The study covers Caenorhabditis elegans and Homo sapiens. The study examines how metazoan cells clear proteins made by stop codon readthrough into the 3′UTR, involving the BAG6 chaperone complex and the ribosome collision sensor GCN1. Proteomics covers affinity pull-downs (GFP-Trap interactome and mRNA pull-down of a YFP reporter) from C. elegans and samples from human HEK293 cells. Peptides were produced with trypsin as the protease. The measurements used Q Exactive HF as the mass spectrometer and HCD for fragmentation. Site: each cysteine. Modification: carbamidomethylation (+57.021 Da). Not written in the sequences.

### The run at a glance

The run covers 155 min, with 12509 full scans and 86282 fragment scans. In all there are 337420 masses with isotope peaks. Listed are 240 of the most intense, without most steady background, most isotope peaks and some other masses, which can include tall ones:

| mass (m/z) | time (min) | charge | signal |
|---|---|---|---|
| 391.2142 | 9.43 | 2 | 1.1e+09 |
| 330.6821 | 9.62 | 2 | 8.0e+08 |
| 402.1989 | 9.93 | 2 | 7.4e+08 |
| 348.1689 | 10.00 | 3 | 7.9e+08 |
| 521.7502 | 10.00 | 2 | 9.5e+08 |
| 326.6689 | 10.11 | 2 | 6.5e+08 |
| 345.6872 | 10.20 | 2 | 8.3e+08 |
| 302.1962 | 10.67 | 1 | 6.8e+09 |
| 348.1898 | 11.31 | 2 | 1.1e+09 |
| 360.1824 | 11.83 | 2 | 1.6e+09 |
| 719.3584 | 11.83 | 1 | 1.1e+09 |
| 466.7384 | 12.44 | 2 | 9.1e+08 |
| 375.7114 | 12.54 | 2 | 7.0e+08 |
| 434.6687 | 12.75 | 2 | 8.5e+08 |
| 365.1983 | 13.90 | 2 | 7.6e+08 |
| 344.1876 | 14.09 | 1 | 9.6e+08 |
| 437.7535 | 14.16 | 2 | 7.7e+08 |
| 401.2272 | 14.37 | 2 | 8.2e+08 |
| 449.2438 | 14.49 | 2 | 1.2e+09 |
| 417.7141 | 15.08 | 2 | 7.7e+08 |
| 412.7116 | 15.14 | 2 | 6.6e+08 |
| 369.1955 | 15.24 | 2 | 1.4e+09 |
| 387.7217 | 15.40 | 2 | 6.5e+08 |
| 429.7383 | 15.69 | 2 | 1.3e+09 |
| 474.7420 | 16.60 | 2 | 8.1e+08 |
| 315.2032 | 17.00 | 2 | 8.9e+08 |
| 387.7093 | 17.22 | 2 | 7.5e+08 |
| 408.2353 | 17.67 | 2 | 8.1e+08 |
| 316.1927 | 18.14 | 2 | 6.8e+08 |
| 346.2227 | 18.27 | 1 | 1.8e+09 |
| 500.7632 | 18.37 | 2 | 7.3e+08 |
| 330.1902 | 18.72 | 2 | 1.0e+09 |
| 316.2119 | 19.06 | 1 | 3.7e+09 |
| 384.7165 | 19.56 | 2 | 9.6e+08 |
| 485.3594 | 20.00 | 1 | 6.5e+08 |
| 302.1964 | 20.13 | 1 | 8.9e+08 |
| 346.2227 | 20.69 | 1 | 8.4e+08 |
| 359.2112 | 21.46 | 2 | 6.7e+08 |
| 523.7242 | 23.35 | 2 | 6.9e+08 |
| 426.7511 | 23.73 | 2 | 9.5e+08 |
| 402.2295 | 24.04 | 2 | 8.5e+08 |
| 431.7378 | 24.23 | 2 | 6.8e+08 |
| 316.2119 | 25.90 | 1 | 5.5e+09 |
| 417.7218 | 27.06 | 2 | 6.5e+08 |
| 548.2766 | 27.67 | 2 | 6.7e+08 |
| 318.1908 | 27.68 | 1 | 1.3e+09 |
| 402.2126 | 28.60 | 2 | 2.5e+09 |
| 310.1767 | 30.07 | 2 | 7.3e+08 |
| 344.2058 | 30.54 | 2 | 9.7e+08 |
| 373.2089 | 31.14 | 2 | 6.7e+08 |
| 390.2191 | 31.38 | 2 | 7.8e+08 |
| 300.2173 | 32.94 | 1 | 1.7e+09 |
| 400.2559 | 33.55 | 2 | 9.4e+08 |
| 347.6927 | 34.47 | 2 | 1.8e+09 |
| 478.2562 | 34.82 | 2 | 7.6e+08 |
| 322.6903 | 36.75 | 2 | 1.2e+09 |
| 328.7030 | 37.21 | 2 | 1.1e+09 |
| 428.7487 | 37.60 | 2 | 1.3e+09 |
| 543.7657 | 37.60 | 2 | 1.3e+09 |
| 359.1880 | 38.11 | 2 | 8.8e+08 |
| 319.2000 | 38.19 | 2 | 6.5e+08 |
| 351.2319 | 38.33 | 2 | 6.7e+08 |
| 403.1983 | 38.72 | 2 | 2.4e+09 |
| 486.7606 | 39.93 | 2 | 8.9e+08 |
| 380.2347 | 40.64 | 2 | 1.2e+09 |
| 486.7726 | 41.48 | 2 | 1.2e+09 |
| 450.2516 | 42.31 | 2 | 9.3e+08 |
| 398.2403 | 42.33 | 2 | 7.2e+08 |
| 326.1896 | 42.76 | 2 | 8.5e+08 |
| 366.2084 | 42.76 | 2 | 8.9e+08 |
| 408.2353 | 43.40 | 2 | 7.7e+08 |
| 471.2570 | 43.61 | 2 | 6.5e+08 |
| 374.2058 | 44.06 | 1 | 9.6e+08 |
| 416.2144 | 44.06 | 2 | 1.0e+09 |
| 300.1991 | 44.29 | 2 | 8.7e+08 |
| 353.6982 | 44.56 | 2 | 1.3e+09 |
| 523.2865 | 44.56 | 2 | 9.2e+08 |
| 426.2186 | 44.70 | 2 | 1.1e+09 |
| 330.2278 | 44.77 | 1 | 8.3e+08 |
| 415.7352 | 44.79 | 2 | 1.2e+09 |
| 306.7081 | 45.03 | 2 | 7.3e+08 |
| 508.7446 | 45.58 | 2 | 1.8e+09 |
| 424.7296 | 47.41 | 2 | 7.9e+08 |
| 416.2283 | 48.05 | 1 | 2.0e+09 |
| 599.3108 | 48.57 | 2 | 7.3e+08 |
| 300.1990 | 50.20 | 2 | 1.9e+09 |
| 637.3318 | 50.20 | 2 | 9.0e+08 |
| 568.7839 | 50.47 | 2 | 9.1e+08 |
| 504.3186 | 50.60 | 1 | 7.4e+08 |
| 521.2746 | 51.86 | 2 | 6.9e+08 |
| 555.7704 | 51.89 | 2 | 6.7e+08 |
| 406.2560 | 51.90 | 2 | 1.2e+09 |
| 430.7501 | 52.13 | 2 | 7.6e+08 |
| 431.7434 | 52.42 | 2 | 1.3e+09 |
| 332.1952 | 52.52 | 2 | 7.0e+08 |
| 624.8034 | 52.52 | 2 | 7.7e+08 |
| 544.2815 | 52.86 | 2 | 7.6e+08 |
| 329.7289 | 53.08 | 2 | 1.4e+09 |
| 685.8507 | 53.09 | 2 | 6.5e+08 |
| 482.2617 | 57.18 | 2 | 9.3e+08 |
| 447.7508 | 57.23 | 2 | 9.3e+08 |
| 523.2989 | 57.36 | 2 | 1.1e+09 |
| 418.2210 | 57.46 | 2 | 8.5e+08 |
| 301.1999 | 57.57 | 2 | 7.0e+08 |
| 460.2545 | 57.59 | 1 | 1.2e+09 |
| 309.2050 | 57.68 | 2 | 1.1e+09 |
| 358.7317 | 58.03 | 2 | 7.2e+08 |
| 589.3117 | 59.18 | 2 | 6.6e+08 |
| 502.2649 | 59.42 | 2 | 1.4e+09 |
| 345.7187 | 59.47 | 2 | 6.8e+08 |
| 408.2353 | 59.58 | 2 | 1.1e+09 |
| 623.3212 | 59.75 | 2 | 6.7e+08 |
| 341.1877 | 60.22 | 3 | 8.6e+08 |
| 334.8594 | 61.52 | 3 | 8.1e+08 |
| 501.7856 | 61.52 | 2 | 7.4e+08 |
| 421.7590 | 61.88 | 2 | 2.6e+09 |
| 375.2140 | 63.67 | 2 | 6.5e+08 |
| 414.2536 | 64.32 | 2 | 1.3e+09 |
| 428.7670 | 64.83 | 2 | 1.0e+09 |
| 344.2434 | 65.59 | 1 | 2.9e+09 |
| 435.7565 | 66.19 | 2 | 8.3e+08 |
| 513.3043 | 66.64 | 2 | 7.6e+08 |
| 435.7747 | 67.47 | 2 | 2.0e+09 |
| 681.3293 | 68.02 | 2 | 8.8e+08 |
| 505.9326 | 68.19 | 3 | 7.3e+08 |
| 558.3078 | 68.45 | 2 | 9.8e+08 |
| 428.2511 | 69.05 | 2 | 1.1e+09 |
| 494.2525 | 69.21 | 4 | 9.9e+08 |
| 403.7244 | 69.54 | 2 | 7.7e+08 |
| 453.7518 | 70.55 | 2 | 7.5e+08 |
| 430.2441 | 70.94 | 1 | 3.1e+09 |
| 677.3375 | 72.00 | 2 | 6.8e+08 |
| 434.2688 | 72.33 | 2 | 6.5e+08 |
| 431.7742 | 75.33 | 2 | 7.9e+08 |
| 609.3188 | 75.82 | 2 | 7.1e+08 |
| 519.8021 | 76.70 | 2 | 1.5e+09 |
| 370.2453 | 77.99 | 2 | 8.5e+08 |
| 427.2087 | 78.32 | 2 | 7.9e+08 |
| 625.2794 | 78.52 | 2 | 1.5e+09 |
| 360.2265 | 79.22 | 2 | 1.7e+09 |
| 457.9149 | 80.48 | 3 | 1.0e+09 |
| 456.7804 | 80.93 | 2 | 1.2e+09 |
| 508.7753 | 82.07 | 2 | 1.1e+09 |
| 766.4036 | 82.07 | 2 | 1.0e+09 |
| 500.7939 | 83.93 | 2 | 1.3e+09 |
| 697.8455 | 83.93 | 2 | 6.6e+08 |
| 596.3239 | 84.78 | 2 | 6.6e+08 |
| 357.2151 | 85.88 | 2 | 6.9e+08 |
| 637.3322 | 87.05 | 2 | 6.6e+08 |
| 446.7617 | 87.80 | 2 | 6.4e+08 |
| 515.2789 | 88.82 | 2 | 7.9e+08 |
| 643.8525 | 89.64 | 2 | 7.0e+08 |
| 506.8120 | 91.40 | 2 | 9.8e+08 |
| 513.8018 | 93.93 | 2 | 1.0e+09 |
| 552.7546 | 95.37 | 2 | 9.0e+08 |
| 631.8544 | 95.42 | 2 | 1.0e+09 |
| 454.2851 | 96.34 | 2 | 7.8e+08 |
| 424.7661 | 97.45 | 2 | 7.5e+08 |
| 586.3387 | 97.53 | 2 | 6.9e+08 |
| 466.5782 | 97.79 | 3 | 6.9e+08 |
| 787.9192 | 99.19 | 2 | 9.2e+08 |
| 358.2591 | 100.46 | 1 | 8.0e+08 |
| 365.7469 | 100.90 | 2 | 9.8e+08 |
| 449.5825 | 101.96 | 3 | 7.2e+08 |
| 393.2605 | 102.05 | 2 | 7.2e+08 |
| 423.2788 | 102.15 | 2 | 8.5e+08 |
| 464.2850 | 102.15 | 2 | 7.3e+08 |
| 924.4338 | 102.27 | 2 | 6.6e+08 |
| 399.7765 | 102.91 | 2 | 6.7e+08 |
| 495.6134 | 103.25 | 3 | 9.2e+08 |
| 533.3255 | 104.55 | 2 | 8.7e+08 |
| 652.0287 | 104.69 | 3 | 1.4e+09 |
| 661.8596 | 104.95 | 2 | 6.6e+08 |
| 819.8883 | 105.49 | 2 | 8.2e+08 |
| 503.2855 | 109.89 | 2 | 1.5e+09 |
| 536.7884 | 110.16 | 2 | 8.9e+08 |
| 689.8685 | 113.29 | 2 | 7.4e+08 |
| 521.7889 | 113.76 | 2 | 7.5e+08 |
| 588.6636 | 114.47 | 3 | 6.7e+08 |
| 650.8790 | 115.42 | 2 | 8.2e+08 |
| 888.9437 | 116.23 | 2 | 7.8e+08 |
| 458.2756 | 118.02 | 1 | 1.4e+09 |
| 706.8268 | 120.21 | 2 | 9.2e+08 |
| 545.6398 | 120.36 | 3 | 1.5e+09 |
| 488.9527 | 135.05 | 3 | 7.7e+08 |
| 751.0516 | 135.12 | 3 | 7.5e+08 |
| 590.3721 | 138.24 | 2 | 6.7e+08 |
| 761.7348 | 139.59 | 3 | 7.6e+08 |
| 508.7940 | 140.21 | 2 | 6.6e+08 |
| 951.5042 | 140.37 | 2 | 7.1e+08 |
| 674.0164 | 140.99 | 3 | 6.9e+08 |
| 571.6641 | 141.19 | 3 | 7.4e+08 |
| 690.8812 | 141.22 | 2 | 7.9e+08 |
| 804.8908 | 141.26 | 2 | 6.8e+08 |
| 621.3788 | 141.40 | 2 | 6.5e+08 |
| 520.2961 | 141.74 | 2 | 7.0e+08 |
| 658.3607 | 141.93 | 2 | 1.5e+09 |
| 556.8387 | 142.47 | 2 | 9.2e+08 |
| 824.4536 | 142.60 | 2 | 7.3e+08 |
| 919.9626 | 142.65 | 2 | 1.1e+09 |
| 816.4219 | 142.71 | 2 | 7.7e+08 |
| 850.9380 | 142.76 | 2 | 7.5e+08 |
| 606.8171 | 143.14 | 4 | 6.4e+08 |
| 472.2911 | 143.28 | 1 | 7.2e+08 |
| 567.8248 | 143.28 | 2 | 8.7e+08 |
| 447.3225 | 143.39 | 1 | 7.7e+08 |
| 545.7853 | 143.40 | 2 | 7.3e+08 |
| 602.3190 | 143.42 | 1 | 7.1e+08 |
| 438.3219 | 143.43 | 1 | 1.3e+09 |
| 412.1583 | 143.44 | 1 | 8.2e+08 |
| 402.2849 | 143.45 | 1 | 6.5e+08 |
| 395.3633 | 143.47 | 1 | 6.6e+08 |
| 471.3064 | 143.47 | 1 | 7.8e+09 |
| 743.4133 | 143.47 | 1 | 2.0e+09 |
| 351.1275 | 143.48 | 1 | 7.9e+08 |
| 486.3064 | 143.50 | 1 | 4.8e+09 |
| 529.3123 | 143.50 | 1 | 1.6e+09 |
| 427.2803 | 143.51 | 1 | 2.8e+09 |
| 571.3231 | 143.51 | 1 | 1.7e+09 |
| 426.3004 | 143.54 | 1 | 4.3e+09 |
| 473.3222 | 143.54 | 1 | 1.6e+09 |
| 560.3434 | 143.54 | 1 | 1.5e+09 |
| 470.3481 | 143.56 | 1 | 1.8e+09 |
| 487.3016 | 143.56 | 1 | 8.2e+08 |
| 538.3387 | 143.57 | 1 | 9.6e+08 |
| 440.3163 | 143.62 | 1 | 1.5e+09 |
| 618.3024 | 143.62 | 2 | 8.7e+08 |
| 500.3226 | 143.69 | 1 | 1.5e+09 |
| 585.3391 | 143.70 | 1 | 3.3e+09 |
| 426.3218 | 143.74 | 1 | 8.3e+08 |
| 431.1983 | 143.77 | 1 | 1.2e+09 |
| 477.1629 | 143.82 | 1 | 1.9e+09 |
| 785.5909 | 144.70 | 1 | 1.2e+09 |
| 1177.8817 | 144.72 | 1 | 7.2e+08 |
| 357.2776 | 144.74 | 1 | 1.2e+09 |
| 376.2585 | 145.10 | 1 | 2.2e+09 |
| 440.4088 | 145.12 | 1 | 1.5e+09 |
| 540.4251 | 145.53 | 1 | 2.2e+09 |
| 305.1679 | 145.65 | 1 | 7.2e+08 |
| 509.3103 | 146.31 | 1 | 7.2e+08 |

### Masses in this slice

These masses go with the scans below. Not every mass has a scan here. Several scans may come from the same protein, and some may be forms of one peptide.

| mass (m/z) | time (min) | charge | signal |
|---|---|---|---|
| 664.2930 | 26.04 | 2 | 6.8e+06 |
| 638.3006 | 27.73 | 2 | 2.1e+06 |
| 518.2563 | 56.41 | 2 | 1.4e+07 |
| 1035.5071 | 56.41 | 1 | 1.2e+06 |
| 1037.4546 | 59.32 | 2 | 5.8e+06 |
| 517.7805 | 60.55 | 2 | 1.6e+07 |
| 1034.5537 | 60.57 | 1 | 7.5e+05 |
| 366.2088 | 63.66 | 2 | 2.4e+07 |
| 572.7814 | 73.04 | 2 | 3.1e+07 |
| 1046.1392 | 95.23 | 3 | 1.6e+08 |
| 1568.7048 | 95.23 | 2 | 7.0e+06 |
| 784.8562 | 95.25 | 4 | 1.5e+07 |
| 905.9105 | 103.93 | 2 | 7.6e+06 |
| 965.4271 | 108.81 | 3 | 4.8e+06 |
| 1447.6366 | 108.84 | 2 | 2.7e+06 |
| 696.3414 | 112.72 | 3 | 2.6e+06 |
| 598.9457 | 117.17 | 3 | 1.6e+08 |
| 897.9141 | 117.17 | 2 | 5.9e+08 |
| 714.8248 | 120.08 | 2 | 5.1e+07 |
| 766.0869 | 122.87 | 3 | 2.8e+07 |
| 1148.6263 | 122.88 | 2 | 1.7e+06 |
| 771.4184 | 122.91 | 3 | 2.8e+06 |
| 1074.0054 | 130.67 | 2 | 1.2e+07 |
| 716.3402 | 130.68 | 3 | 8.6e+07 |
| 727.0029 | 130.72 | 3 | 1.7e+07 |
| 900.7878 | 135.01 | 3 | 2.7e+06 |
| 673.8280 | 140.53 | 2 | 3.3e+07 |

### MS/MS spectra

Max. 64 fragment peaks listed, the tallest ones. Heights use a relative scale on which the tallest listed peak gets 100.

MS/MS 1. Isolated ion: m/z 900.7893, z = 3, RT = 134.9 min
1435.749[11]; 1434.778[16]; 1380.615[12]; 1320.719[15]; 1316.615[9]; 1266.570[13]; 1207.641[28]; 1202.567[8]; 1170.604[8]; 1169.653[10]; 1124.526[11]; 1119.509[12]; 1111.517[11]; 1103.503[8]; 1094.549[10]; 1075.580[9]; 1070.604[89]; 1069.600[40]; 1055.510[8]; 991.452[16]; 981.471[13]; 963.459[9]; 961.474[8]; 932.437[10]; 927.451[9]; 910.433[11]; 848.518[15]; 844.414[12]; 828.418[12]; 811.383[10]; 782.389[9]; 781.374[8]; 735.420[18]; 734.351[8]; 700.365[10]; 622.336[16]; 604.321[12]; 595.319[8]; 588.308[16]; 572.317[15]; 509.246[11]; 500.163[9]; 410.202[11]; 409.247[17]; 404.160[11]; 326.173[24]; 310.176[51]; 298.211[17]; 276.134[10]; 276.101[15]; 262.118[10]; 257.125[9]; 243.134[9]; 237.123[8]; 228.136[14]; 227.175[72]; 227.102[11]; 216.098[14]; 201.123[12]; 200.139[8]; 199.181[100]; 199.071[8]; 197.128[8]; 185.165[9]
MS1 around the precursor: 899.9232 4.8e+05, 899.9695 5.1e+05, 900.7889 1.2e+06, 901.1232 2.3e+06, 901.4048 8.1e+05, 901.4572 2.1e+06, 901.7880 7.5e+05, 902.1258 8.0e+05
Fragment annotation:
  310.176 y2
  409.247 y3
  572.317 y4
  700.365 y5
  828.418 y6
  991.452 y7
  1119.509 y8
  1266.570 y9
  1380.615 y10
  227.175 b2
  298.211 b3
  735.420 b7
  1207.641 b12
  604.321 b12²⁺
  1320.719 b13
  1434.778 b14
  811.383 y6-NH3
  1075.580 b11-H2O
  595.319 b12-H2O²⁺
  199.181 a2
  200.139 int(NL-CO)
  216.098 int(TN)
  228.136 int(NL)
  257.125 int(QQ)
  262.118 int(NF)
  276.134 int(FQ)
What it could be: {"LLATQAHLGSTNLNFQM[+31.9898]QQYVYK": "good, 90%"}

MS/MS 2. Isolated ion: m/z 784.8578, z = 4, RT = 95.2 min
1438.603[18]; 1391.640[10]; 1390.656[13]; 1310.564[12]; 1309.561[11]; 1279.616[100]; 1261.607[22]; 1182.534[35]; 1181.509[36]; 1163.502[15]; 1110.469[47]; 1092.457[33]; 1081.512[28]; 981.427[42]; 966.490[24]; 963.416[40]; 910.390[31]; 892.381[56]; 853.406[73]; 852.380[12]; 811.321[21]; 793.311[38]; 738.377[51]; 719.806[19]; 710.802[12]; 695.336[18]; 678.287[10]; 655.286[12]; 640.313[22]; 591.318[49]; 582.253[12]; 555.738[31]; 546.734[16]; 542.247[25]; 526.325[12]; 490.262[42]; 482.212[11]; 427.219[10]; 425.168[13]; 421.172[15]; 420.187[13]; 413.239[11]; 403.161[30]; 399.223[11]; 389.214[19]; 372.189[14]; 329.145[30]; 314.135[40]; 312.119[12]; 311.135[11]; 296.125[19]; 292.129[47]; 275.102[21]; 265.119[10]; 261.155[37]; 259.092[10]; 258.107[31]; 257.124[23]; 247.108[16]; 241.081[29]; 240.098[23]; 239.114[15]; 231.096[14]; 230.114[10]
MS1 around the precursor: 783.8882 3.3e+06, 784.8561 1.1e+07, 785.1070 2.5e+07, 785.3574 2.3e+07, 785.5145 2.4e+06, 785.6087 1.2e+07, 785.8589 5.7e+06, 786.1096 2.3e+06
Fragment annotation:
  261.155 y3
  389.214 y4
  490.262 y5
  738.377 y7
  853.406 y8
  966.490 y9
  1081.512 y10
  1279.616 y12
  640.313 y12²⁺
  259.092 b2
  811.321 b8
  910.390 b9
  981.427 b10
  1110.469 b11
  555.738 b11²⁺
  1181.509 b12
  1309.561 b13
  655.286 b13²⁺
  1438.603 b14
  719.806 b14²⁺
  372.189 y4-NH3
  1261.607 y12-H2O
  1390.656 y13-NH3
  695.336 y13-H2O²⁺
  241.081 b2-H2O
  678.287 b7-H2O
  793.311 b8-H2O
  892.381 b9-H2O
  963.416 b10-H2O
  482.212 b10-H2O²⁺
  1092.457 b11-H2O
  546.734 b11-H2O²⁺
  1163.502 b12-H2O
  582.253 b12-H2O²⁺
  710.802 b14-H2O²⁺
  231.096 a2
  230.114 int(TQ)
  240.098 int(QE-H2O)
  257.124 int(QQ)
  258.107 int(QE)
  292.129 int(YQ)
  296.125 int(PTD-H2O)
  311.135 int(EAQ-H2O)
  314.135 int(PTD)
  329.145 int(EAQ)
  403.161 int(QEY-H2O)
  420.187 int(YQQ)
  421.172 int(QEY)
  427.219 int(PTDI)
  542.247 int(PTDID)
  1310.564 b13 M+1
What it could be: {"EETGAHADVAEAQEYQQPTDIDFTTQGGK": "firm, 99%"}

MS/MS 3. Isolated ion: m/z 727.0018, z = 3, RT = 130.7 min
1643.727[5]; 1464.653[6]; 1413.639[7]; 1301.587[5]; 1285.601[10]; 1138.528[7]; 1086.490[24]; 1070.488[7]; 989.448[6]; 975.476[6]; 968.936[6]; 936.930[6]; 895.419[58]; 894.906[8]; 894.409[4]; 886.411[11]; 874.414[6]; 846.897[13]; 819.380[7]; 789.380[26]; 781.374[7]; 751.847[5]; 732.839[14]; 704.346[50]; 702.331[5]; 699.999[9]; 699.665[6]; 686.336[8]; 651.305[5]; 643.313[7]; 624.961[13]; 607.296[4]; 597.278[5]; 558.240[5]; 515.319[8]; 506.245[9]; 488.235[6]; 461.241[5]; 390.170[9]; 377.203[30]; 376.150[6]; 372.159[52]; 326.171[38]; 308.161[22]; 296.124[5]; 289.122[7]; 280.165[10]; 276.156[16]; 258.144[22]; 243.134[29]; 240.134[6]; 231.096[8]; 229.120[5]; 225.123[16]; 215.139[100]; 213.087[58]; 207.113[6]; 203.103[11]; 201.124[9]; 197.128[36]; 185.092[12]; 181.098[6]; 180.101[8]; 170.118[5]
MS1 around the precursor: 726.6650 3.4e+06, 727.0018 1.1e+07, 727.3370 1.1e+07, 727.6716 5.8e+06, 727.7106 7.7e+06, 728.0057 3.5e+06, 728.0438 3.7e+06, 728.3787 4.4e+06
Fragment annotation: nothing assigned
What it could be: not identified

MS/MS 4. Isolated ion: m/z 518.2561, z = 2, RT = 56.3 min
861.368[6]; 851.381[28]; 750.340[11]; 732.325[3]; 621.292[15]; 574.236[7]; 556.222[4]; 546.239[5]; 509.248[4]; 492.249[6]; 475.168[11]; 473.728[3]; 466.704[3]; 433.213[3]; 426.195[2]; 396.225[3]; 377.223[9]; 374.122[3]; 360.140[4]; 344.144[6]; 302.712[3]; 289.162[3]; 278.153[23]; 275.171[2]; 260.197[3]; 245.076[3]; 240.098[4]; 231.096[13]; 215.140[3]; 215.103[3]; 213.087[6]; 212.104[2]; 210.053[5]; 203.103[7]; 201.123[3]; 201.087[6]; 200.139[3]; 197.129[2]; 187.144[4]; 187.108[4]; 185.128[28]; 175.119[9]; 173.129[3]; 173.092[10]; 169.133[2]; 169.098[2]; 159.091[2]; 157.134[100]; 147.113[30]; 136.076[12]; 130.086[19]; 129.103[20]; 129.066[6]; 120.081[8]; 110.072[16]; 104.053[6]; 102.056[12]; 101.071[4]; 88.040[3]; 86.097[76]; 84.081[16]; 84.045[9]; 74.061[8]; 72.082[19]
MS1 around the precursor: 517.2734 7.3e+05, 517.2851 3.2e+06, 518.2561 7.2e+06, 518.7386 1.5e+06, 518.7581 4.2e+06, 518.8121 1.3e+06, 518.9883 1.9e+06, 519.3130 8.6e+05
Fragment annotation:
  147.113 y1
  278.153 y2
  377.223 y3
  492.249 y4
  621.292 y5
  750.340 y6
  851.381 y7
  426.195 y7²⁺
  185.128 b2
  129.103 y1-H2O
  130.086 y1-NH3
  732.325 y6-H2O
  473.728 y8-H2O²⁺
  157.134 a2
  509.248 precursor-H2O²⁺
  187.108 int(DV-CO)
  187.144 int(LT-CO)
  197.129 int(LT-H2O)
  203.103 int(TE-CO)
  213.087 int(TE-H2O)
  215.103 int(DV)
  215.140 int(LT)
  231.096 int(TE)
  245.076 int(ED)
  344.144 int(EDV)
  360.140 int(TEE)
  374.122 int(EED)
  475.168 int(TEED)
  72.082 Imm-V
  74.061 Imm-T
  84.045 Imm-E-H2O
  84.081 Imm-K-NH3
  86.097 Imm-L/I
  88.040 Imm-D
  102.056 Imm-E
  104.053 Imm-M
What it could be: {"ALTEEDVMK": "firm, 99%"}

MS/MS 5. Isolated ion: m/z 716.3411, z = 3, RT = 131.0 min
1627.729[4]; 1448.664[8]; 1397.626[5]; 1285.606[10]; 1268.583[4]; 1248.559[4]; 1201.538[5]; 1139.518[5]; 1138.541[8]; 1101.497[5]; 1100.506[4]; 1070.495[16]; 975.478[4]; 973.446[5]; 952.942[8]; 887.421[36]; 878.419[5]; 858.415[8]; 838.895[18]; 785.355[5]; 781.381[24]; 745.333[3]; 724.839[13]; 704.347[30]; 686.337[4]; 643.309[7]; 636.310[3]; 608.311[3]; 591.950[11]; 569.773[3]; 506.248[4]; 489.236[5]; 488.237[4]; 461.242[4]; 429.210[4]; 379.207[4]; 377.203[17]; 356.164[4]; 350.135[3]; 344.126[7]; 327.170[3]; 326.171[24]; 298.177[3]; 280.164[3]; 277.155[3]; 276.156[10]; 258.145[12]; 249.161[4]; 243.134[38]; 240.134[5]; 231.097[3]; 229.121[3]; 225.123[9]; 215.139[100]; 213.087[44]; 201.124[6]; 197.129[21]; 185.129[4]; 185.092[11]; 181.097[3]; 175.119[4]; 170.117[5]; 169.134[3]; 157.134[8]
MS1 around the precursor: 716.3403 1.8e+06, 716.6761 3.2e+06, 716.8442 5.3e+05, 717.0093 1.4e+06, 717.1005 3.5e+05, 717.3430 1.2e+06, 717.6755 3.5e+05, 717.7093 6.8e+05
Fragment annotation:
  276.156 y2
  377.203 y3
  506.248 y4
  704.347 y6
  975.478 y8
  488.237 y8²⁺
  1138.541 y9
  569.773 y9²⁺
  1285.606 y10
  643.309 y10²⁺
  1448.664 y11
  724.839 y11²⁺
  781.381 y12²⁺
  838.895 y13²⁺
  887.421 y14²⁺
  591.950 y14³⁺
  952.942 y15²⁺
  243.134 b2
  258.145 y2-H2O
  686.337 y6-H2O
  1268.583 y10-NH3
  878.419 y14-H2O²⁺
  225.123 b2-H2O
  356.164 b3-H2O
  215.139 a2
  185.092 int(PD-CO)
  201.124 int(DL-CO)
  213.087 int(PD)
  229.121 int(DL)
  231.097 int(TE)
  249.161 int(LY-CO)
  277.155 int(LY)
  326.171 int(PDL)
  344.126 int(MPD)
  489.236 int(PDLY)
What it could be: {"EIMPDLYFYRDPTETEK": "firm, 99%"}

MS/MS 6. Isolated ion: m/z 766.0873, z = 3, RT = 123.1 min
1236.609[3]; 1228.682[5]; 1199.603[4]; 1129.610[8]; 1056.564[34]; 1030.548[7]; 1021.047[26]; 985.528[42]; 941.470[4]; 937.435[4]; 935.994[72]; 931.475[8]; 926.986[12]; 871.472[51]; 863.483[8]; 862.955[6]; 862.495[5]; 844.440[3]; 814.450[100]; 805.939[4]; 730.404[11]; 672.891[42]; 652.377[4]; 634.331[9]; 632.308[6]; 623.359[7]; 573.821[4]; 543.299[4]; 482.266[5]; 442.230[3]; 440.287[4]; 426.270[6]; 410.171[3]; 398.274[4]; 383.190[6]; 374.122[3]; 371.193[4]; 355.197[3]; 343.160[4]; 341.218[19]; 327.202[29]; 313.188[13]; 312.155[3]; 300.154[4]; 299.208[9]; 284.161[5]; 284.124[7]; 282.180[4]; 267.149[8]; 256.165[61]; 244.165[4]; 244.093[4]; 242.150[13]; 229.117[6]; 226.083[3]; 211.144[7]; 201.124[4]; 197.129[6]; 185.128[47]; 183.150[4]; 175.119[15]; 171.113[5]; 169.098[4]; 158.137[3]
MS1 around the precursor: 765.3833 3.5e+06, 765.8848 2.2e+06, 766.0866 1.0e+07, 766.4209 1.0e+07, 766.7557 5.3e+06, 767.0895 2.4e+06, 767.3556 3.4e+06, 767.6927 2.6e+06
Fragment annotation:
  175.119 y1
  634.331 y5
  573.821 y10²⁺
  623.359 y11²⁺
  672.891 y12²⁺
  730.404 y13²⁺
  814.450 y15²⁺
  871.472 y16²⁺
  935.994 y17²⁺
  985.528 y18²⁺
  1021.047 y19²⁺
  1056.564 y20²⁺
  185.128 b2
  256.165 b3
  327.202 b4
  426.270 b5
  844.440 y7-NH3
  931.475 y8-NH3
  1030.548 y9-NH3
  1129.610 y10-NH3
  1228.682 y11-NH3
  805.939 y15-NH3²⁺
  862.955 y16-NH3²⁺
  926.986 y17-H2O²⁺
  299.208 a4
  398.274 a5
  169.098 int(PA)
  171.113 int(AV)
  201.124 int(VE-CO)
  226.083 int(EN-H2O)
  229.117 int(VE)
  242.150 int(AAV)
  244.093 int(EN)
  284.124 int(PAD)
  300.154 int(AVE)
  343.160 int(VEN)
  371.193 int(AAVE)
  383.190 int(PADV)
What it could be: {"AIAAVENPADVVVVSARPYAQR": "firm, 99%"}

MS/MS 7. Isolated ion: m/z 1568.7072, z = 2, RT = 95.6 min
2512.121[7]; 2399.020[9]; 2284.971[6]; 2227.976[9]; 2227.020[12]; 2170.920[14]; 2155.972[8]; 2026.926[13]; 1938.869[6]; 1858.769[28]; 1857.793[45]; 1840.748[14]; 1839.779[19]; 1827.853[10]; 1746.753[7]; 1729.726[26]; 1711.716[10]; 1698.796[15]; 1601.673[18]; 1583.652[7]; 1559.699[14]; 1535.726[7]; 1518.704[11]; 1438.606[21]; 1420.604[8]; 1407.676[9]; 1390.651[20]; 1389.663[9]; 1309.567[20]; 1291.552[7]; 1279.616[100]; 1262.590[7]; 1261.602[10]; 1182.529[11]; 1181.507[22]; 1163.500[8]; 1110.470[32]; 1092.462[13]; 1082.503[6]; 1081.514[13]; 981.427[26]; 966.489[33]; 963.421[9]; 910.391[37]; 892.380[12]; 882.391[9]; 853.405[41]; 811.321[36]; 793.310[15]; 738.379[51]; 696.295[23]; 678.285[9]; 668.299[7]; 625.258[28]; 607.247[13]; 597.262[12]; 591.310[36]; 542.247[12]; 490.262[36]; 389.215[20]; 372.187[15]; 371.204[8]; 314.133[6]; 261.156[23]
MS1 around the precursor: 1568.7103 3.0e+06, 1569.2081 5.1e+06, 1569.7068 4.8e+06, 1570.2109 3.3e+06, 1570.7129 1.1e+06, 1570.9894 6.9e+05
The same neutral mass as scan 2, in a different charge state and at about the same time. The peaks in common include scan 2's y3, y4, y5, y7, y8, y9, y10 and y12.
Fragment annotation:
  261.156 y3
  389.215 y4
  490.262 y5
  591.310 y6
  738.379 y7
  853.405 y8
  966.489 y9
  1081.514 y10
  1279.616 y12
  1407.676 y13
  1535.726 y14
  1698.796 y15
  1827.853 y16
  2026.926 y18
  2155.972 y19
  2227.020 y20
  625.258 b6
  696.295 b7
  811.321 b8
  910.391 b9
  981.427 b10
  1110.470 b11
  1181.507 b12
  1309.567 b13
  1438.606 b14
  1601.673 b15
  1729.726 b16
  1857.793 b17
  2170.920 b20
  2399.020 b22
  371.204 y4-H2O
  372.187 y4-NH3
  1261.602 y12-H2O
  1262.590 y12-NH3
  1389.663 y13-H2O
  1390.651 y13-NH3
  1518.704 y14-NH3
  1938.869 y17-NH3
  607.247 b6-H2O
  678.285 b7-H2O
  793.310 b8-H2O
  892.380 b9-H2O
  963.421 b10-H2O
  1092.462 b11-H2O
  1163.500 b12-H2O
  1291.552 b13-H2O
  1420.604 b14-H2O
  1583.652 b15-H2O
  1711.716 b16-H2O
  1839.779 b17-H2O
  1840.748 b17-NH3
  597.262 a6
  668.299 a7
  882.391 a9
  1559.699 precursor-H2O²⁺
  314.133 int(PTD)
  542.247 int(PTDID)
What it could be: {"EETGAHADVAEAQEYQQPTDIDFTTQGGK": "firm, 99%"}

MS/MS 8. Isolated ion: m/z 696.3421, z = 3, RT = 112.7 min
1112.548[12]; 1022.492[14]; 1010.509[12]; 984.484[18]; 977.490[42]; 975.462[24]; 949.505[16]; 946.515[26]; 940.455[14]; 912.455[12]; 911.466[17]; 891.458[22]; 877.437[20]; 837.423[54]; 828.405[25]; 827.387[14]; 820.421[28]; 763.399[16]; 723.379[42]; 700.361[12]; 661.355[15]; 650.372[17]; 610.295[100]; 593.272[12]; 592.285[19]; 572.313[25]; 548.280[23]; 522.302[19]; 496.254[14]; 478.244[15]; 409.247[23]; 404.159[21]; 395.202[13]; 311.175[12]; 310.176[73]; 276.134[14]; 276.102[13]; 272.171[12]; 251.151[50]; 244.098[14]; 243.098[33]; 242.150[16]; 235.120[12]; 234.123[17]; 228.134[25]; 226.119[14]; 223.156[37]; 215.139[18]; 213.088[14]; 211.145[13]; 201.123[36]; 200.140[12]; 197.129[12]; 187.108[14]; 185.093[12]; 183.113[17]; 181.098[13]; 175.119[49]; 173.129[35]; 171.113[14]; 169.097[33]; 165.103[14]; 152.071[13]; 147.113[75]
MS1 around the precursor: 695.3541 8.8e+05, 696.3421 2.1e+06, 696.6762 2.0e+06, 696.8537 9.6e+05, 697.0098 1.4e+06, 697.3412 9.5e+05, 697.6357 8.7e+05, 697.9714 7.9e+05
Against scan 1, the neutral mass is about 613.34 Da lighter. Recurring here: scan 1's y2, y3, y4 and y5.
Fragment annotation:
  147.113 y1
  310.176 y2
  409.247 y3
  572.313 y4
  700.361 y5
  975.462 y7
  251.151 b2
  395.202 b4
  496.254 b5
  610.295 b6
  723.379 b7
  837.423 b8
  984.484 b9
  1112.548 b10
  911.466 y7-CH4SO
  478.244 b5-H2O
  592.285 b6-H2O
  593.272 b6-NH3
  223.156 a2
  171.113 int(LG)
  200.140 int(NL-CO)
  228.134 int(NL)
  276.102 int(QM[+15.9949])
  276.134 int(FQ)
  404.159 int(QM[+15.9949]Q)
What it could be: {"HLGSTNLNFQM[+15.9949]QQYVYK": "firm, 99%"}

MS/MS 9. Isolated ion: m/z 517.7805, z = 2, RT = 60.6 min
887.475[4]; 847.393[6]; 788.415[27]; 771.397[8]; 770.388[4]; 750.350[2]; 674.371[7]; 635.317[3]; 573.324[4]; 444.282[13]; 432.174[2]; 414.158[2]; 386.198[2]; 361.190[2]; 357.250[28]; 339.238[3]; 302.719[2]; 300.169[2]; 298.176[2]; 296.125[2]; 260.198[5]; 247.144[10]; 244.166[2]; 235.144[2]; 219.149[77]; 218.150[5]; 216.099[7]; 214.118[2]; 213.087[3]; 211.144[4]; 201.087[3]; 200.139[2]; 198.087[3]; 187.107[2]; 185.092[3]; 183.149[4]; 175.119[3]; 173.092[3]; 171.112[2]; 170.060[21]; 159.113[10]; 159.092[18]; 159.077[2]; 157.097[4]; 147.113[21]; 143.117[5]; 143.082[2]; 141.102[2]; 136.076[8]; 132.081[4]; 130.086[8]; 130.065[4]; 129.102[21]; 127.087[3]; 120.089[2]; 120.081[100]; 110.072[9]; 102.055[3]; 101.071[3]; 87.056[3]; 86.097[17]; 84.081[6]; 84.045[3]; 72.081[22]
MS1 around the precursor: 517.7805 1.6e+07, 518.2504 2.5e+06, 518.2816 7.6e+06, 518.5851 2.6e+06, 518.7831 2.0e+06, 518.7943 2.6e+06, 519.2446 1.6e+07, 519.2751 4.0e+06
Fragment annotation:
  147.113 y1
  260.198 y2
  357.250 y3
  444.282 y4
  573.324 y5
  674.371 y6
  788.415 y7
  887.475 y8
  247.144 b2
  361.190 b3
  129.102 y1-H2O
  130.086 y1-NH3
  339.238 y3-H2O
  386.198 y7-NH3²⁺
  219.149 a2
  157.097 int(SP-CO)
  183.149 int(PL-CO)
  185.092 int(SP)
  198.087 int(NT-H2O)
  211.144 int(PL)
  214.118 int(VN)
  216.099 int(NT)
  298.176 int(SPL)
  432.174 int(NTES)
  72.081 Imm-V
  84.045 Imm-E-H2O
  84.081 Imm-K-NH3
  86.097 Imm-L/I
  87.056 Imm-N
  102.055 Imm-E
  120.081 Imm-F
What it could be: {"FVNTESPLK": "firm, 99%"}

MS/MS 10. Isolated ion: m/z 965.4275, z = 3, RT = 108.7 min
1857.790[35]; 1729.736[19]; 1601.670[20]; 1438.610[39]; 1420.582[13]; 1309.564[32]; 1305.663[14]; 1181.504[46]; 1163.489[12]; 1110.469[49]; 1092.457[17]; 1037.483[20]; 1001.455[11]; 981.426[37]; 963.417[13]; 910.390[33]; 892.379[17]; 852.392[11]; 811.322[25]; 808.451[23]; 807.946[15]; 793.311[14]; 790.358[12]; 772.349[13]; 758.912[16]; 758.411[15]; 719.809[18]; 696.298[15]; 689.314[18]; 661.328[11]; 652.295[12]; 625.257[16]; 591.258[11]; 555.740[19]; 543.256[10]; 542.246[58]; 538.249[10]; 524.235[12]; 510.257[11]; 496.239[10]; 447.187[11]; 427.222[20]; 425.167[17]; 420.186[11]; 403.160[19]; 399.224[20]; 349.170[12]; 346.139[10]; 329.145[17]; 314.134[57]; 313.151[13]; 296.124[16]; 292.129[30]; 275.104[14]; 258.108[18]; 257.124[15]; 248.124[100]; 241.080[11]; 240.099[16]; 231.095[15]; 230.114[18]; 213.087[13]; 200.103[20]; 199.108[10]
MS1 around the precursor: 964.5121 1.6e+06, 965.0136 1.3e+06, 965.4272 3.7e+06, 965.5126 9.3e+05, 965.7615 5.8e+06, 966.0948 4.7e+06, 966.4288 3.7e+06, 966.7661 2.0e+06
Against scan 7, the neutral mass is about 242.14 Da lighter. The peaks in common include that scan's b10, b11, b12, b13, b14, b15, b16 and b17. Moved by the same mass: scan 7's y5 to 248.124 (y2 here), y6 to 349.170 (y3 here), y7 to 496.239 (y4 here), y12 to 1037.483 (y9 here).
Fragment annotation:
  248.124 y2
  349.170 y3
  496.239 y4
  1037.483 y9
  625.257 b6
  696.298 b7
  811.322 b8
  910.390 b9
  981.426 b10
  1110.469 b11
  555.740 b11²⁺
  1181.504 b12
  591.258 b12²⁺
  1309.564 b13
  1438.610 b14
  719.809 b14²⁺
  1601.670 b15
  1729.736 b16
  1857.790 b17
  230.114 y2-H2O
  241.080 b2-H2O
  793.311 b8-H2O
  892.379 b9-H2O
  963.417 b10-H2O
  1092.457 b11-H2O
  1163.489 b12-H2O
  231.095 a2
  199.108 int(PT)
  200.103 int(AQ)
  240.099 int(QE-H2O)
  257.124 int(QQ)
  258.108 int(QE)
  292.129 int(YQ)
  296.124 int(PTD-H2O)
  314.134 int(PTD)
  329.145 int(EAQ)
  420.186 int(YQQ)
  542.246 int(PTDID)
  689.314 int(PTDIDF)
What it could be: {"EETGAHADVAEAQEYQQPTDIDFTTQ": "firm, 99%"}

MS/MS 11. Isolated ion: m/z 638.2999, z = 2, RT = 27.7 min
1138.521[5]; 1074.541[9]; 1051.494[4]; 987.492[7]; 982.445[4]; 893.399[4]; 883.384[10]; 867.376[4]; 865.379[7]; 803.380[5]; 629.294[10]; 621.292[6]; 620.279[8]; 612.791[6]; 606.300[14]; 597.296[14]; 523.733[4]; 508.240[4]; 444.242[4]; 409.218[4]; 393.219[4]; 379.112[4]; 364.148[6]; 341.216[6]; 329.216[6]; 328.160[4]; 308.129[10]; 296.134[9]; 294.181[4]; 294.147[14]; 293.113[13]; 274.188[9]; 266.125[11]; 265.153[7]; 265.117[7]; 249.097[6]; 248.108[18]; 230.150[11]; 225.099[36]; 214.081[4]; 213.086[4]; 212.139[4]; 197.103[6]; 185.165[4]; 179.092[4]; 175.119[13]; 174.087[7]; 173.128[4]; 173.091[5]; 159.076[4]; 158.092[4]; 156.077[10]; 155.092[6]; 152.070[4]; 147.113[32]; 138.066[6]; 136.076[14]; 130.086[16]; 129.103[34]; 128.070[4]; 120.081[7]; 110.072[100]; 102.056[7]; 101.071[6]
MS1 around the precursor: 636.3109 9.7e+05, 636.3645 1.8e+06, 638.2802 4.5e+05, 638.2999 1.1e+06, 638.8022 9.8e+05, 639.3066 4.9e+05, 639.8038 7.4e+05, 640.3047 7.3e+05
Fragment annotation:
  147.113 y1
  294.147 y2
  393.219 y3
  508.240 y4
  867.376 y7
  1051.494 y9
  1138.521 y10
  225.099 b2
  296.134 b3
  409.218 b4
  883.384 b8
  982.445 b9
  129.103 y1-H2O
  130.086 y1-NH3
  230.150 y2-CH4SO
  329.216 y3-CH4SO
  444.242 y4-CH4SO
  803.380 y7-CH4SO
  987.492 y9-CH4SO
  621.292 b6-H2O
  865.379 b8-H2O
  197.103 a2
  606.300 precursor-CH4SO²⁺
  629.294 precursor-H2O²⁺
  159.076 int(SA)
  102.056 Imm-E
  110.072 Imm-H
What it could be: {"HSALTEEDVM[+15.9949]K": "firm, 99%"}

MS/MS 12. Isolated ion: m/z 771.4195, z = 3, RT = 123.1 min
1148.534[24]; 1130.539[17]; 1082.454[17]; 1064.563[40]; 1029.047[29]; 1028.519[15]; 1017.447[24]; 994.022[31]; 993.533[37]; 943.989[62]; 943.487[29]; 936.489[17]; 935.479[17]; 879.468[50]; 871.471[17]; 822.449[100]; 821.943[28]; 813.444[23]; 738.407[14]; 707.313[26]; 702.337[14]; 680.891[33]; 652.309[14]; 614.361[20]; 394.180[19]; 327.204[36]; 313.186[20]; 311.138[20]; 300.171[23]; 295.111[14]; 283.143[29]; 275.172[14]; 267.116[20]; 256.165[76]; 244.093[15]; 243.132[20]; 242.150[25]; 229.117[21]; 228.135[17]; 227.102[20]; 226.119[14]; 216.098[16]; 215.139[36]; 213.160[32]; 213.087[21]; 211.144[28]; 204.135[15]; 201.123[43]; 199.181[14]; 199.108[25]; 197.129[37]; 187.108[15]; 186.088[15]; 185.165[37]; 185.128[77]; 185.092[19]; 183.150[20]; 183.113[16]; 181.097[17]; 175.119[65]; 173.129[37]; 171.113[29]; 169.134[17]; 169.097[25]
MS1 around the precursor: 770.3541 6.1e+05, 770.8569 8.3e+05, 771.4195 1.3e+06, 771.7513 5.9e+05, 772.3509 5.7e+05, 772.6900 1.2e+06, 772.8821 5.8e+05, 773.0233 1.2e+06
Fragment annotation:
  175.119 y1
  680.891 y12²⁺
  738.407 y13²⁺
  822.449 y15²⁺
  879.468 y16²⁺
  943.989 y17²⁺
  993.533 y18²⁺
  1029.047 y19²⁺
  1064.563 y20²⁺
  185.128 b2
  256.165 b3
  327.204 b4
  813.444 y15-H2O²⁺
  935.479 y17-NH3²⁺
  242.150 int(AAV)
  283.143 int(NPA)
What it could be: {"AIAAVENPADVVVVSARP[+15.9949]YAQR": "speculative, 35%"}

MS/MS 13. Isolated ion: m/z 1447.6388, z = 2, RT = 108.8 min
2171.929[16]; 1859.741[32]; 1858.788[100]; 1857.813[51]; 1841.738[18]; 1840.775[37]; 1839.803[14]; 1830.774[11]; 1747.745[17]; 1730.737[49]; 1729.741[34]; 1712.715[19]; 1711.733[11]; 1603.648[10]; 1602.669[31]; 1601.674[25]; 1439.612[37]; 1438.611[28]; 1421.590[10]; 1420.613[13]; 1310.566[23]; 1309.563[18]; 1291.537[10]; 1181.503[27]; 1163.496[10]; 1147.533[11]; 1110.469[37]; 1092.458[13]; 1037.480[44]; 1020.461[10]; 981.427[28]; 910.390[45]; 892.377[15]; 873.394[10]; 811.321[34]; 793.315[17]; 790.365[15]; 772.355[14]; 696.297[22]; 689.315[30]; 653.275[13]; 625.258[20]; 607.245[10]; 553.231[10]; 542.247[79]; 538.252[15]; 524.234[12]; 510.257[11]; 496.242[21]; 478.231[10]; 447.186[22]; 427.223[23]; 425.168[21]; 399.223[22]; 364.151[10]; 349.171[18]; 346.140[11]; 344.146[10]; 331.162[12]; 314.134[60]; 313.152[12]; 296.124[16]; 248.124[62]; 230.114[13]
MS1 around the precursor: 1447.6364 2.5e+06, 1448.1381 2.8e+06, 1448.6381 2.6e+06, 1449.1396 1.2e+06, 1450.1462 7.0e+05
The same neutral mass as scan 10, at another charge and at about the same time. The peaks in common include that scan's b13, b14, b15, b16, y2, y3, y4 and y9.
Fragment annotation:
  248.124 y2
  349.171 y3
  496.242 y4
  1037.480 y9
  625.258 b6
  696.297 b7
  811.321 b8
  910.390 b9
  981.427 b10
  1110.469 b11
  1181.503 b12
  1309.563 b13
  1438.611 b14
  1601.674 b15
  1729.741 b16
  230.114 y2-H2O
  331.162 y3-H2O
  478.231 y4-H2O
  1020.461 y9-NH3
  1147.533 y10-H2O
  607.245 b6-H2O
  793.315 b8-H2O
  892.377 b9-H2O
  1092.458 b11-H2O
  1163.496 b12-H2O
  1421.590 b14-NH3
  1711.733 b16-H2O
  1712.715 b16-NH3
  1840.775 b17-NH3
  296.124 int(PTD-H2O)
  314.134 int(PTD)
  344.146 int(DID)
  346.140 int(DFT-H2O)
  364.151 int(DFT)
  542.247 int(PTDID)
  689.315 int(PTDIDF)
  1310.566 b13 M+1
  1439.612 b14 M+1
  1602.669 b15 M+1
  1730.737 b16 M+1
What it could be: {"EETGAHADVAEAQEYQQPTDIDFTTQ": "firm, 99%"}

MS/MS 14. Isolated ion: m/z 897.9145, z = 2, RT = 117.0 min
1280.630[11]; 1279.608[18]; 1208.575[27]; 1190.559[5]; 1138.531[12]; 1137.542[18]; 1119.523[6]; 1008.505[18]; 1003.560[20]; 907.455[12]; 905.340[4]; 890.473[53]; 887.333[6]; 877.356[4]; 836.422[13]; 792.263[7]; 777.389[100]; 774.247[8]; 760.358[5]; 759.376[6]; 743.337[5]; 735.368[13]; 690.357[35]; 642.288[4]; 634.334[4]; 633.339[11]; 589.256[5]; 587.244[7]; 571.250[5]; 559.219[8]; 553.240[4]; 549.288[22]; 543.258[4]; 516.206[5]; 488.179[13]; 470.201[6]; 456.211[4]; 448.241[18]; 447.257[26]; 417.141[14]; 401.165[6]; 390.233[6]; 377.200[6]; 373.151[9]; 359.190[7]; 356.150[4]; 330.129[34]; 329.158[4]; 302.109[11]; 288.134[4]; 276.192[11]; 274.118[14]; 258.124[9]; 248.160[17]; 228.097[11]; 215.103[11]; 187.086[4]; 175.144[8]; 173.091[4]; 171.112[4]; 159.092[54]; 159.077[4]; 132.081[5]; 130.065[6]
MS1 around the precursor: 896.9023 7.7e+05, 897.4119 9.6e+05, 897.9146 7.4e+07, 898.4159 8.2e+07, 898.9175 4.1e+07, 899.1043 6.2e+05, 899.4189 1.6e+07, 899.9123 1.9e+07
Fragment annotation:
  248.160 y2
  377.200 y3
  448.241 y4
  549.288 y5
  735.368 y6
  836.422 y7
  907.455 y8
  1008.505 y9
  1137.542 y10
  1208.575 y11
  1279.608 y12
  215.103 b2
  330.129 b3
  516.206 b4
  587.244 b5
  359.190 y3-H2O
  1119.523 y10-H2O
  1190.559 y11-H2O
  329.158 int(WAA)
  373.151 int(DWA)
  417.141 int(DDW)
  488.179 int(DDWA)
  159.092 Imm-W
What it could be: {"VDDWAAETATWTAETK": "firm, 99%"}

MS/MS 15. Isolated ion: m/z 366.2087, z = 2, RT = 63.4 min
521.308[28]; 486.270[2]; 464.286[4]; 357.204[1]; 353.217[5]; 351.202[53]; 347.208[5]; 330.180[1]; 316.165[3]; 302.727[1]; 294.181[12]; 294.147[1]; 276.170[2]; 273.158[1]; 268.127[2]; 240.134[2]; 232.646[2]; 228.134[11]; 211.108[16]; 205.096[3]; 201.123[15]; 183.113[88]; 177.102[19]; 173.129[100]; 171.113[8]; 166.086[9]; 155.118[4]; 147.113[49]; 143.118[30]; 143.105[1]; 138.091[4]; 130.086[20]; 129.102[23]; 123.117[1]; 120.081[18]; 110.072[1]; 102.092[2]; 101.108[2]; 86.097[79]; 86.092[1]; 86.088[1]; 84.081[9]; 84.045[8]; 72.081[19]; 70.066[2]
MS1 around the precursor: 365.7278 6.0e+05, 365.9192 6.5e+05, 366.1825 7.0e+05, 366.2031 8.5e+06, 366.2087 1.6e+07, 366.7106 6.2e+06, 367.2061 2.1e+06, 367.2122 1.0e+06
Fragment annotation: nothing assigned
What it could be: no reliable match

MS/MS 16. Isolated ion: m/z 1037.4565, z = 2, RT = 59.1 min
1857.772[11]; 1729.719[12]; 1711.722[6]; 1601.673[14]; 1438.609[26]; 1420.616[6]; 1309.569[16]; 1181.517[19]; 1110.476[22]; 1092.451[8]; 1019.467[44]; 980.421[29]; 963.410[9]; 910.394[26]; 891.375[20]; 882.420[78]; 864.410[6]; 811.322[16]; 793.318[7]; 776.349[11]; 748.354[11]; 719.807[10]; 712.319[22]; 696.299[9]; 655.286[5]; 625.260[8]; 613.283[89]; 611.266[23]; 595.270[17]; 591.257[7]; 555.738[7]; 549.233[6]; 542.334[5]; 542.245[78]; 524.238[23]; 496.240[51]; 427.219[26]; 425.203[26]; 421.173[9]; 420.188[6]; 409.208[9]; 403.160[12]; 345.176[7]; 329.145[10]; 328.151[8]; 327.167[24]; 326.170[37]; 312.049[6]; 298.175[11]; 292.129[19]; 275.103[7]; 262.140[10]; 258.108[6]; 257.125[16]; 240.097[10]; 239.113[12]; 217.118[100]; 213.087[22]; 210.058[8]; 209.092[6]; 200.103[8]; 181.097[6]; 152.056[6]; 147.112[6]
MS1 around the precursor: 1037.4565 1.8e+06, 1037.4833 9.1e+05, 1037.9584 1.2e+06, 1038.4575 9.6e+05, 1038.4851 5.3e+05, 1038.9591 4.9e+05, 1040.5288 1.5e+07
Relative to scan 10, the neutral mass is about 820.36 Da lighter. Recurring here: that scan's b12, b12²⁺, b13, b14, b14²⁺, b15, b16 and b17. Moved by the same mass: that scan's y9 to 217.118 (y2 here).
Fragment annotation:
  217.118 y2
  345.176 y3
  625.260 b6
  696.299 b7
  811.322 b8
  910.394 b9
  1110.476 b11
  555.738 b11²⁺
  1181.517 b12
  591.257 b12²⁺
  1309.569 b13
  655.286 b13²⁺
  1438.609 b14
  719.807 b14²⁺
  1601.673 b15
  1729.719 b16
  1857.772 b17
  327.167 y3-H2O
  328.151 y3-NH3
  793.318 b8-H2O
  963.410 b10-H2O
  1092.451 b11-H2O
  1420.616 b14-H2O
  1711.722 b16-H2O
  329.145 int(EAQ)
  403.160 int(QEY-H2O)
  420.188 int(YQQ)
  421.173 int(QEY)
  549.233 int(QEYQ)
What it could be: {"EETGAHADVAEAQEYQQPT": "firm, 98%"}

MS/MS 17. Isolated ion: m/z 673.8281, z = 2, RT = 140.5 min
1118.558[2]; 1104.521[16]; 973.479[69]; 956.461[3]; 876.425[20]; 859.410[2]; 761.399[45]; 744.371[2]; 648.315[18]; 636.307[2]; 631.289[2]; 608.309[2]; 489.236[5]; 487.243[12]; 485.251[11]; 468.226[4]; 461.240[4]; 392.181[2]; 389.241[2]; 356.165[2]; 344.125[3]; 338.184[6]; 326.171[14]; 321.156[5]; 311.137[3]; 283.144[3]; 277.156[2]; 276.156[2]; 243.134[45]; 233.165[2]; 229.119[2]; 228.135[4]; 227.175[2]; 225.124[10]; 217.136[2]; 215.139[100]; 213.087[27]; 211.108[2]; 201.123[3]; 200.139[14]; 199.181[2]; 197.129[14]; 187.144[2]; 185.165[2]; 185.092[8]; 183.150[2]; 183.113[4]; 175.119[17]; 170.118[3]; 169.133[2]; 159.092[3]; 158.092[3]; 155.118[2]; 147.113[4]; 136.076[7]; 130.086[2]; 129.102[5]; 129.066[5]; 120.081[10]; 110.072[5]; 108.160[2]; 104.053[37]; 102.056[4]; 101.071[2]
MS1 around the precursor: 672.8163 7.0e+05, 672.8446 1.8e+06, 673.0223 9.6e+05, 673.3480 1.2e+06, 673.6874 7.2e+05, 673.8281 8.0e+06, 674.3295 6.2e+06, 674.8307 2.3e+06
Compared with scan 5, the neutral mass is about 800.36 Da lighter. Shared peaks include that scan's b2. Moved by the same mass, divided by the ion's charge: scan 5's y8 to 175.119 (y1 here), y9 to 338.184 (y2 here), y10 to 485.251 (y3 here), y11 to 648.315 (y4 here), y14²⁺ to 487.243 (y7²⁺ here).
Fragment annotation:
  175.119 y1
  338.184 y2
  485.251 y3
  648.315 y4
  761.399 y5
  876.425 y6
  973.479 y7
  487.243 y7²⁺
  1104.521 y8
  243.134 b2
  158.092 y1-NH3
  321.156 y2-NH3
  468.226 y3-NH3
  631.289 y4-NH3
  744.371 y5-NH3
  956.461 y7-NH3
  225.124 b2-H2O
  356.165 b3-H2O
  102.056 a1
  215.139 a2
  185.092 int(PD-CO)
  201.123 int(DL-CO)
  213.087 int(PD)
  229.119 int(DL)
  277.156 int(LY)
  283.144 int(YF-CO)
  311.137 int(YF)
  326.171 int(PDL)
  392.181 int(DLY)
  489.236 int(PDLY)
  636.307 int(PDLYF)
  104.053 Imm-M
  120.081 Imm-F
  136.076 Imm-Y
What it could be: {"EIMPDLYFYR": "firm, 99%"}

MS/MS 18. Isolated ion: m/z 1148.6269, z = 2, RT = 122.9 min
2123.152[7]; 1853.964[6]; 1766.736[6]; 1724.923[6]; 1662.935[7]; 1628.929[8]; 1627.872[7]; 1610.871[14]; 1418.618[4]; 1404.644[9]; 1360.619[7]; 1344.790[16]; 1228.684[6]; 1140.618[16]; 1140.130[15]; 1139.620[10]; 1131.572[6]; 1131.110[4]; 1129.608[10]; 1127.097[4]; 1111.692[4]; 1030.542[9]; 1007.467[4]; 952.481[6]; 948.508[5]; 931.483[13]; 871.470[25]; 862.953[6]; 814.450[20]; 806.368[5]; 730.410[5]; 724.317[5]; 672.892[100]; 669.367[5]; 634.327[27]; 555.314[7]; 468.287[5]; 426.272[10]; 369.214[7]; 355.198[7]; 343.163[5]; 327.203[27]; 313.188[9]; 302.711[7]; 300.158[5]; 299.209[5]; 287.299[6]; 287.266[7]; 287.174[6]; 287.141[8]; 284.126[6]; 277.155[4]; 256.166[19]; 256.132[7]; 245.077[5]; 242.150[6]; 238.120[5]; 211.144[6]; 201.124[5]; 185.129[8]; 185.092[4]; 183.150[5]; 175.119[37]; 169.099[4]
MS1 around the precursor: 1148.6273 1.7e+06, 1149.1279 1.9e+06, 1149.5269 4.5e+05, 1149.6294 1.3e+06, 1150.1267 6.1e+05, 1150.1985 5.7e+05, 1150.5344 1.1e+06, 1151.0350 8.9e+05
The same neutral mass as scan 6, at another charge and at about the same time. Recurring here: that scan's b4, b5, y1, y5, y12²⁺, y13²⁺, y15²⁺ and y16²⁺.
Fragment annotation:
  175.119 y1
  634.327 y5
  948.508 y8
  1344.790 y12
  672.892 y12²⁺
  730.410 y13²⁺
  1627.872 y15
  814.450 y15²⁺
  871.470 y16²⁺
  185.129 b2
  256.166 b3
  327.203 b4
  426.272 b5
  555.314 b6
  669.367 b7
  952.481 b10
  1662.935 b17
  931.483 y8-NH3
  1030.542 y9-NH3
  1129.608 y10-NH3
  1228.684 y11-NH3
  1610.871 y15-NH3
  1724.923 y16-NH3
  862.953 y16-NH3²⁺
  1853.964 y17-NH3
  299.209 a4
  1139.620 precursor-H2O²⁺
  1140.130 precursor-NH3²⁺
  169.099 int(PA)
  242.150 int(AAV)
  284.126 int(PAD)
  300.158 int(AVE)
  343.163 int(VEN)
What it could be: {"AIAAVENPADVVVVSARPYAQR": "firm, 99%"}

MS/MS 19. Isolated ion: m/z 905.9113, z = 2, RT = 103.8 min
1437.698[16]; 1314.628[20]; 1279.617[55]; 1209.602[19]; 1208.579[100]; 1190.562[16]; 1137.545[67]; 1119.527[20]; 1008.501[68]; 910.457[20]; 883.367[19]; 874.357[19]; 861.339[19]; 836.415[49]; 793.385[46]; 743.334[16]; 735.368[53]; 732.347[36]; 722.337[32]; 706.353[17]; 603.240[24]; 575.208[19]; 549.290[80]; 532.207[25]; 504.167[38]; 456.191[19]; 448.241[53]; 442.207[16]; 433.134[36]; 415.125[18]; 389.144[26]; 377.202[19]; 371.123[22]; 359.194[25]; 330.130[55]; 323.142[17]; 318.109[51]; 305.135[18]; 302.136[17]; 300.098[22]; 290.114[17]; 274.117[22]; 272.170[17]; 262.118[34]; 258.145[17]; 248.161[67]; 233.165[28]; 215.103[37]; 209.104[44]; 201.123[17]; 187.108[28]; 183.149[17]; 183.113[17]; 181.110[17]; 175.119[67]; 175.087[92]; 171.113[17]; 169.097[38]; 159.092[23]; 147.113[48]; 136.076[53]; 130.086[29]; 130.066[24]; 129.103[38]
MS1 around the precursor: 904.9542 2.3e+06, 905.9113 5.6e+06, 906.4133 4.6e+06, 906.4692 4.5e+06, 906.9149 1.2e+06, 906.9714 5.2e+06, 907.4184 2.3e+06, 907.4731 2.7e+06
Relative to scan 14, the neutral mass is about 15.99 Da heavier. The peaks in common include scan 14's y4, y5, y6, y7, y9, y10, y11 and y12. Shifted by that mass: scan 14's b4 to 532.207, b5 to 603.240.
Fragment annotation:
  147.113 y1
  248.161 y2
  377.202 y3
  448.241 y4
  549.290 y5
  735.368 y6
  836.415 y7
  1008.501 y9
  1137.545 y10
  1208.579 y11
  1279.617 y12
  215.103 b2
  330.130 b3
  532.207 b4
  603.240 b5
  129.103 y1-H2O
  130.086 y1-NH3
  359.194 y3-H2O
  1119.527 y10-H2O
  1190.562 y11-H2O
  732.347 y13-H2O²⁺
  187.108 a2
  302.136 a3
  274.117 int(W[+15.9949]A)
  290.114 int(DW[+15.9949]-CO)
  318.109 int(DW[+15.9949])
  389.144 int(DW[+15.9949]A)
  433.134 int(DDW[+15.9949])
  159.092 Imm-W
What it could be: {"VDDW[+15.9949]AAETATWTAETK": "good, 90%"}

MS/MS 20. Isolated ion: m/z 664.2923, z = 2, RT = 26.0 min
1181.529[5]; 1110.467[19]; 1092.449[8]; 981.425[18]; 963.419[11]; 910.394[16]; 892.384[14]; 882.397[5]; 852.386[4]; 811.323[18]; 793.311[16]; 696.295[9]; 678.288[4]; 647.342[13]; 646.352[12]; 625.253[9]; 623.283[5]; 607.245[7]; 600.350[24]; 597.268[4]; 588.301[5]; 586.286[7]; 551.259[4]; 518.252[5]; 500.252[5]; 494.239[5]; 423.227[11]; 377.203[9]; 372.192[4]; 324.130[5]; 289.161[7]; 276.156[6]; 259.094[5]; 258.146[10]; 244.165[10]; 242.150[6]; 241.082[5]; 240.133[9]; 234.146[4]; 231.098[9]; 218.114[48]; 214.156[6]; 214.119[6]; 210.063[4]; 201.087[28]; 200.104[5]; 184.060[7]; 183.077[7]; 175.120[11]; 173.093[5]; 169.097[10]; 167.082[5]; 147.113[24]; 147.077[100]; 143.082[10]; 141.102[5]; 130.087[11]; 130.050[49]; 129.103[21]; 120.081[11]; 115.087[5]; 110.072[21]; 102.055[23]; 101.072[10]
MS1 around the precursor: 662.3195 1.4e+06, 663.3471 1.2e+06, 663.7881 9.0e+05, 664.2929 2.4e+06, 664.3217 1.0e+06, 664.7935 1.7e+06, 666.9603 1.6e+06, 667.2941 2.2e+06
Compared with scan 16, the neutral mass is about 746.33 Da lighter. Shared peaks include scan 16's b6, b7, b8, b9, b11 and b12.
Fragment annotation:
  147.077 y1
  218.114 y2
  259.094 b2
  625.253 b6
  696.295 b7
  811.323 b8
  910.394 b9
  981.425 b10
  1110.467 b11
  1181.529 b12
  130.050 y1-NH3
  200.104 y2-H2O
  201.087 y2-NH3
  241.082 b2-H2O
  607.245 b6-H2O
  678.288 b7-H2O
  793.311 b8-H2O
  892.384 b9-H2O
  963.419 b10-H2O
  1092.449 b11-H2O
  102.055 a1
  231.098 a2
  882.397 a9
  324.130 int(HAD)
  101.072 Imm-Q
  110.072 Imm-H
What it could be: {"EETGAHADVAEAQ": "firm, 99%"}

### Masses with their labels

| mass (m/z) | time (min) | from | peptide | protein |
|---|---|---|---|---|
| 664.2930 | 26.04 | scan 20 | EETGAHADVAEAQ | rps-0 |
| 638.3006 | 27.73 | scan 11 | HSALTEEDVM[+15.9949]K | rps-0 |
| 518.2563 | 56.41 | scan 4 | ALTEEDVMK | rps-0 |
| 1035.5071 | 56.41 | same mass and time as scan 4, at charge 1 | ALTEEDVMK | rps-0 |
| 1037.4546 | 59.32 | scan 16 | EETGAHADVAEAQEYQQPT | rps-0 |
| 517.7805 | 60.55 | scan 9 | FVNTESPLK | rps-0 |
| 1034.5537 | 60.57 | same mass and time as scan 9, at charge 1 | FVNTESPLK | rps-0 |
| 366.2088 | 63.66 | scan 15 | unknown | - |
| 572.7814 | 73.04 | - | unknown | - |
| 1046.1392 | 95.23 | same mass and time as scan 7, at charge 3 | EETGAHADVAEAQEYQQPTDIDFTTQGGK | rps-0 |
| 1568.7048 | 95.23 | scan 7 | EETGAHADVAEAQEYQQPTDIDFTTQGGK | rps-0 |
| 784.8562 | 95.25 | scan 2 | EETGAHADVAEAQEYQQPTDIDFTTQGGK | rps-0 |
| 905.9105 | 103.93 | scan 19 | VDDW[+15.9949]AAETATWTAETK | rps-0 |
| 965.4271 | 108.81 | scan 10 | EETGAHADVAEAQEYQQPTDIDFTTQ | rps-0 |
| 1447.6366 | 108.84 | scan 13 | EETGAHADVAEAQEYQQPTDIDFTTQ | rps-0 |
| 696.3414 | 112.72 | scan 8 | HLGSTNLNFQM[+15.9949]QQYVYK | rps-0 |
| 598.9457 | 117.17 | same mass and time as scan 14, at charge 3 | VDDWAAETATWTAETK | rps-0 |
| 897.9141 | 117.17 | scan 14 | VDDWAAETATWTAETK | rps-0 |
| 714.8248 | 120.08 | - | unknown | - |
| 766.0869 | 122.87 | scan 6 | AIAAVENPADVVVVSARPYAQR | rps-0 |
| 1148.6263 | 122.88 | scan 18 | AIAAVENPADVVVVSARPYAQR | rps-0 |
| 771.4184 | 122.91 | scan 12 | AIAAVENPADVVVVSARP[+15.9949]YAQR (only a guess) | rps-0, if the peptide is right |
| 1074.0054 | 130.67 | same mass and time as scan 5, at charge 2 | EIMPDLYFYRDPTETEK | rps-0 |
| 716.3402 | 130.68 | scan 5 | EIMPDLYFYRDPTETEK | rps-0 |
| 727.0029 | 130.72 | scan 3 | unknown | - |
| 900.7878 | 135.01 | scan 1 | LLATQAHLGSTNLNFQM[+31.9898]QQYVYK | rps-0 |
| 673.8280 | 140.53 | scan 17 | EIMPDLYFYR | rps-0 |

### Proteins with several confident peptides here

- Scans 1, 2, 4, 5, 6, 7, 8, 9, 10, 11, 13, 14, 16, 17, 18, 19 and 20: 13 peptides of Small ribosomal subunit protein uS2 (rps-0, P46769). These scans cover residues 7-40, 64-85, 147-155 and 201-262 of its 276 residues. Scan 12 may belong here too.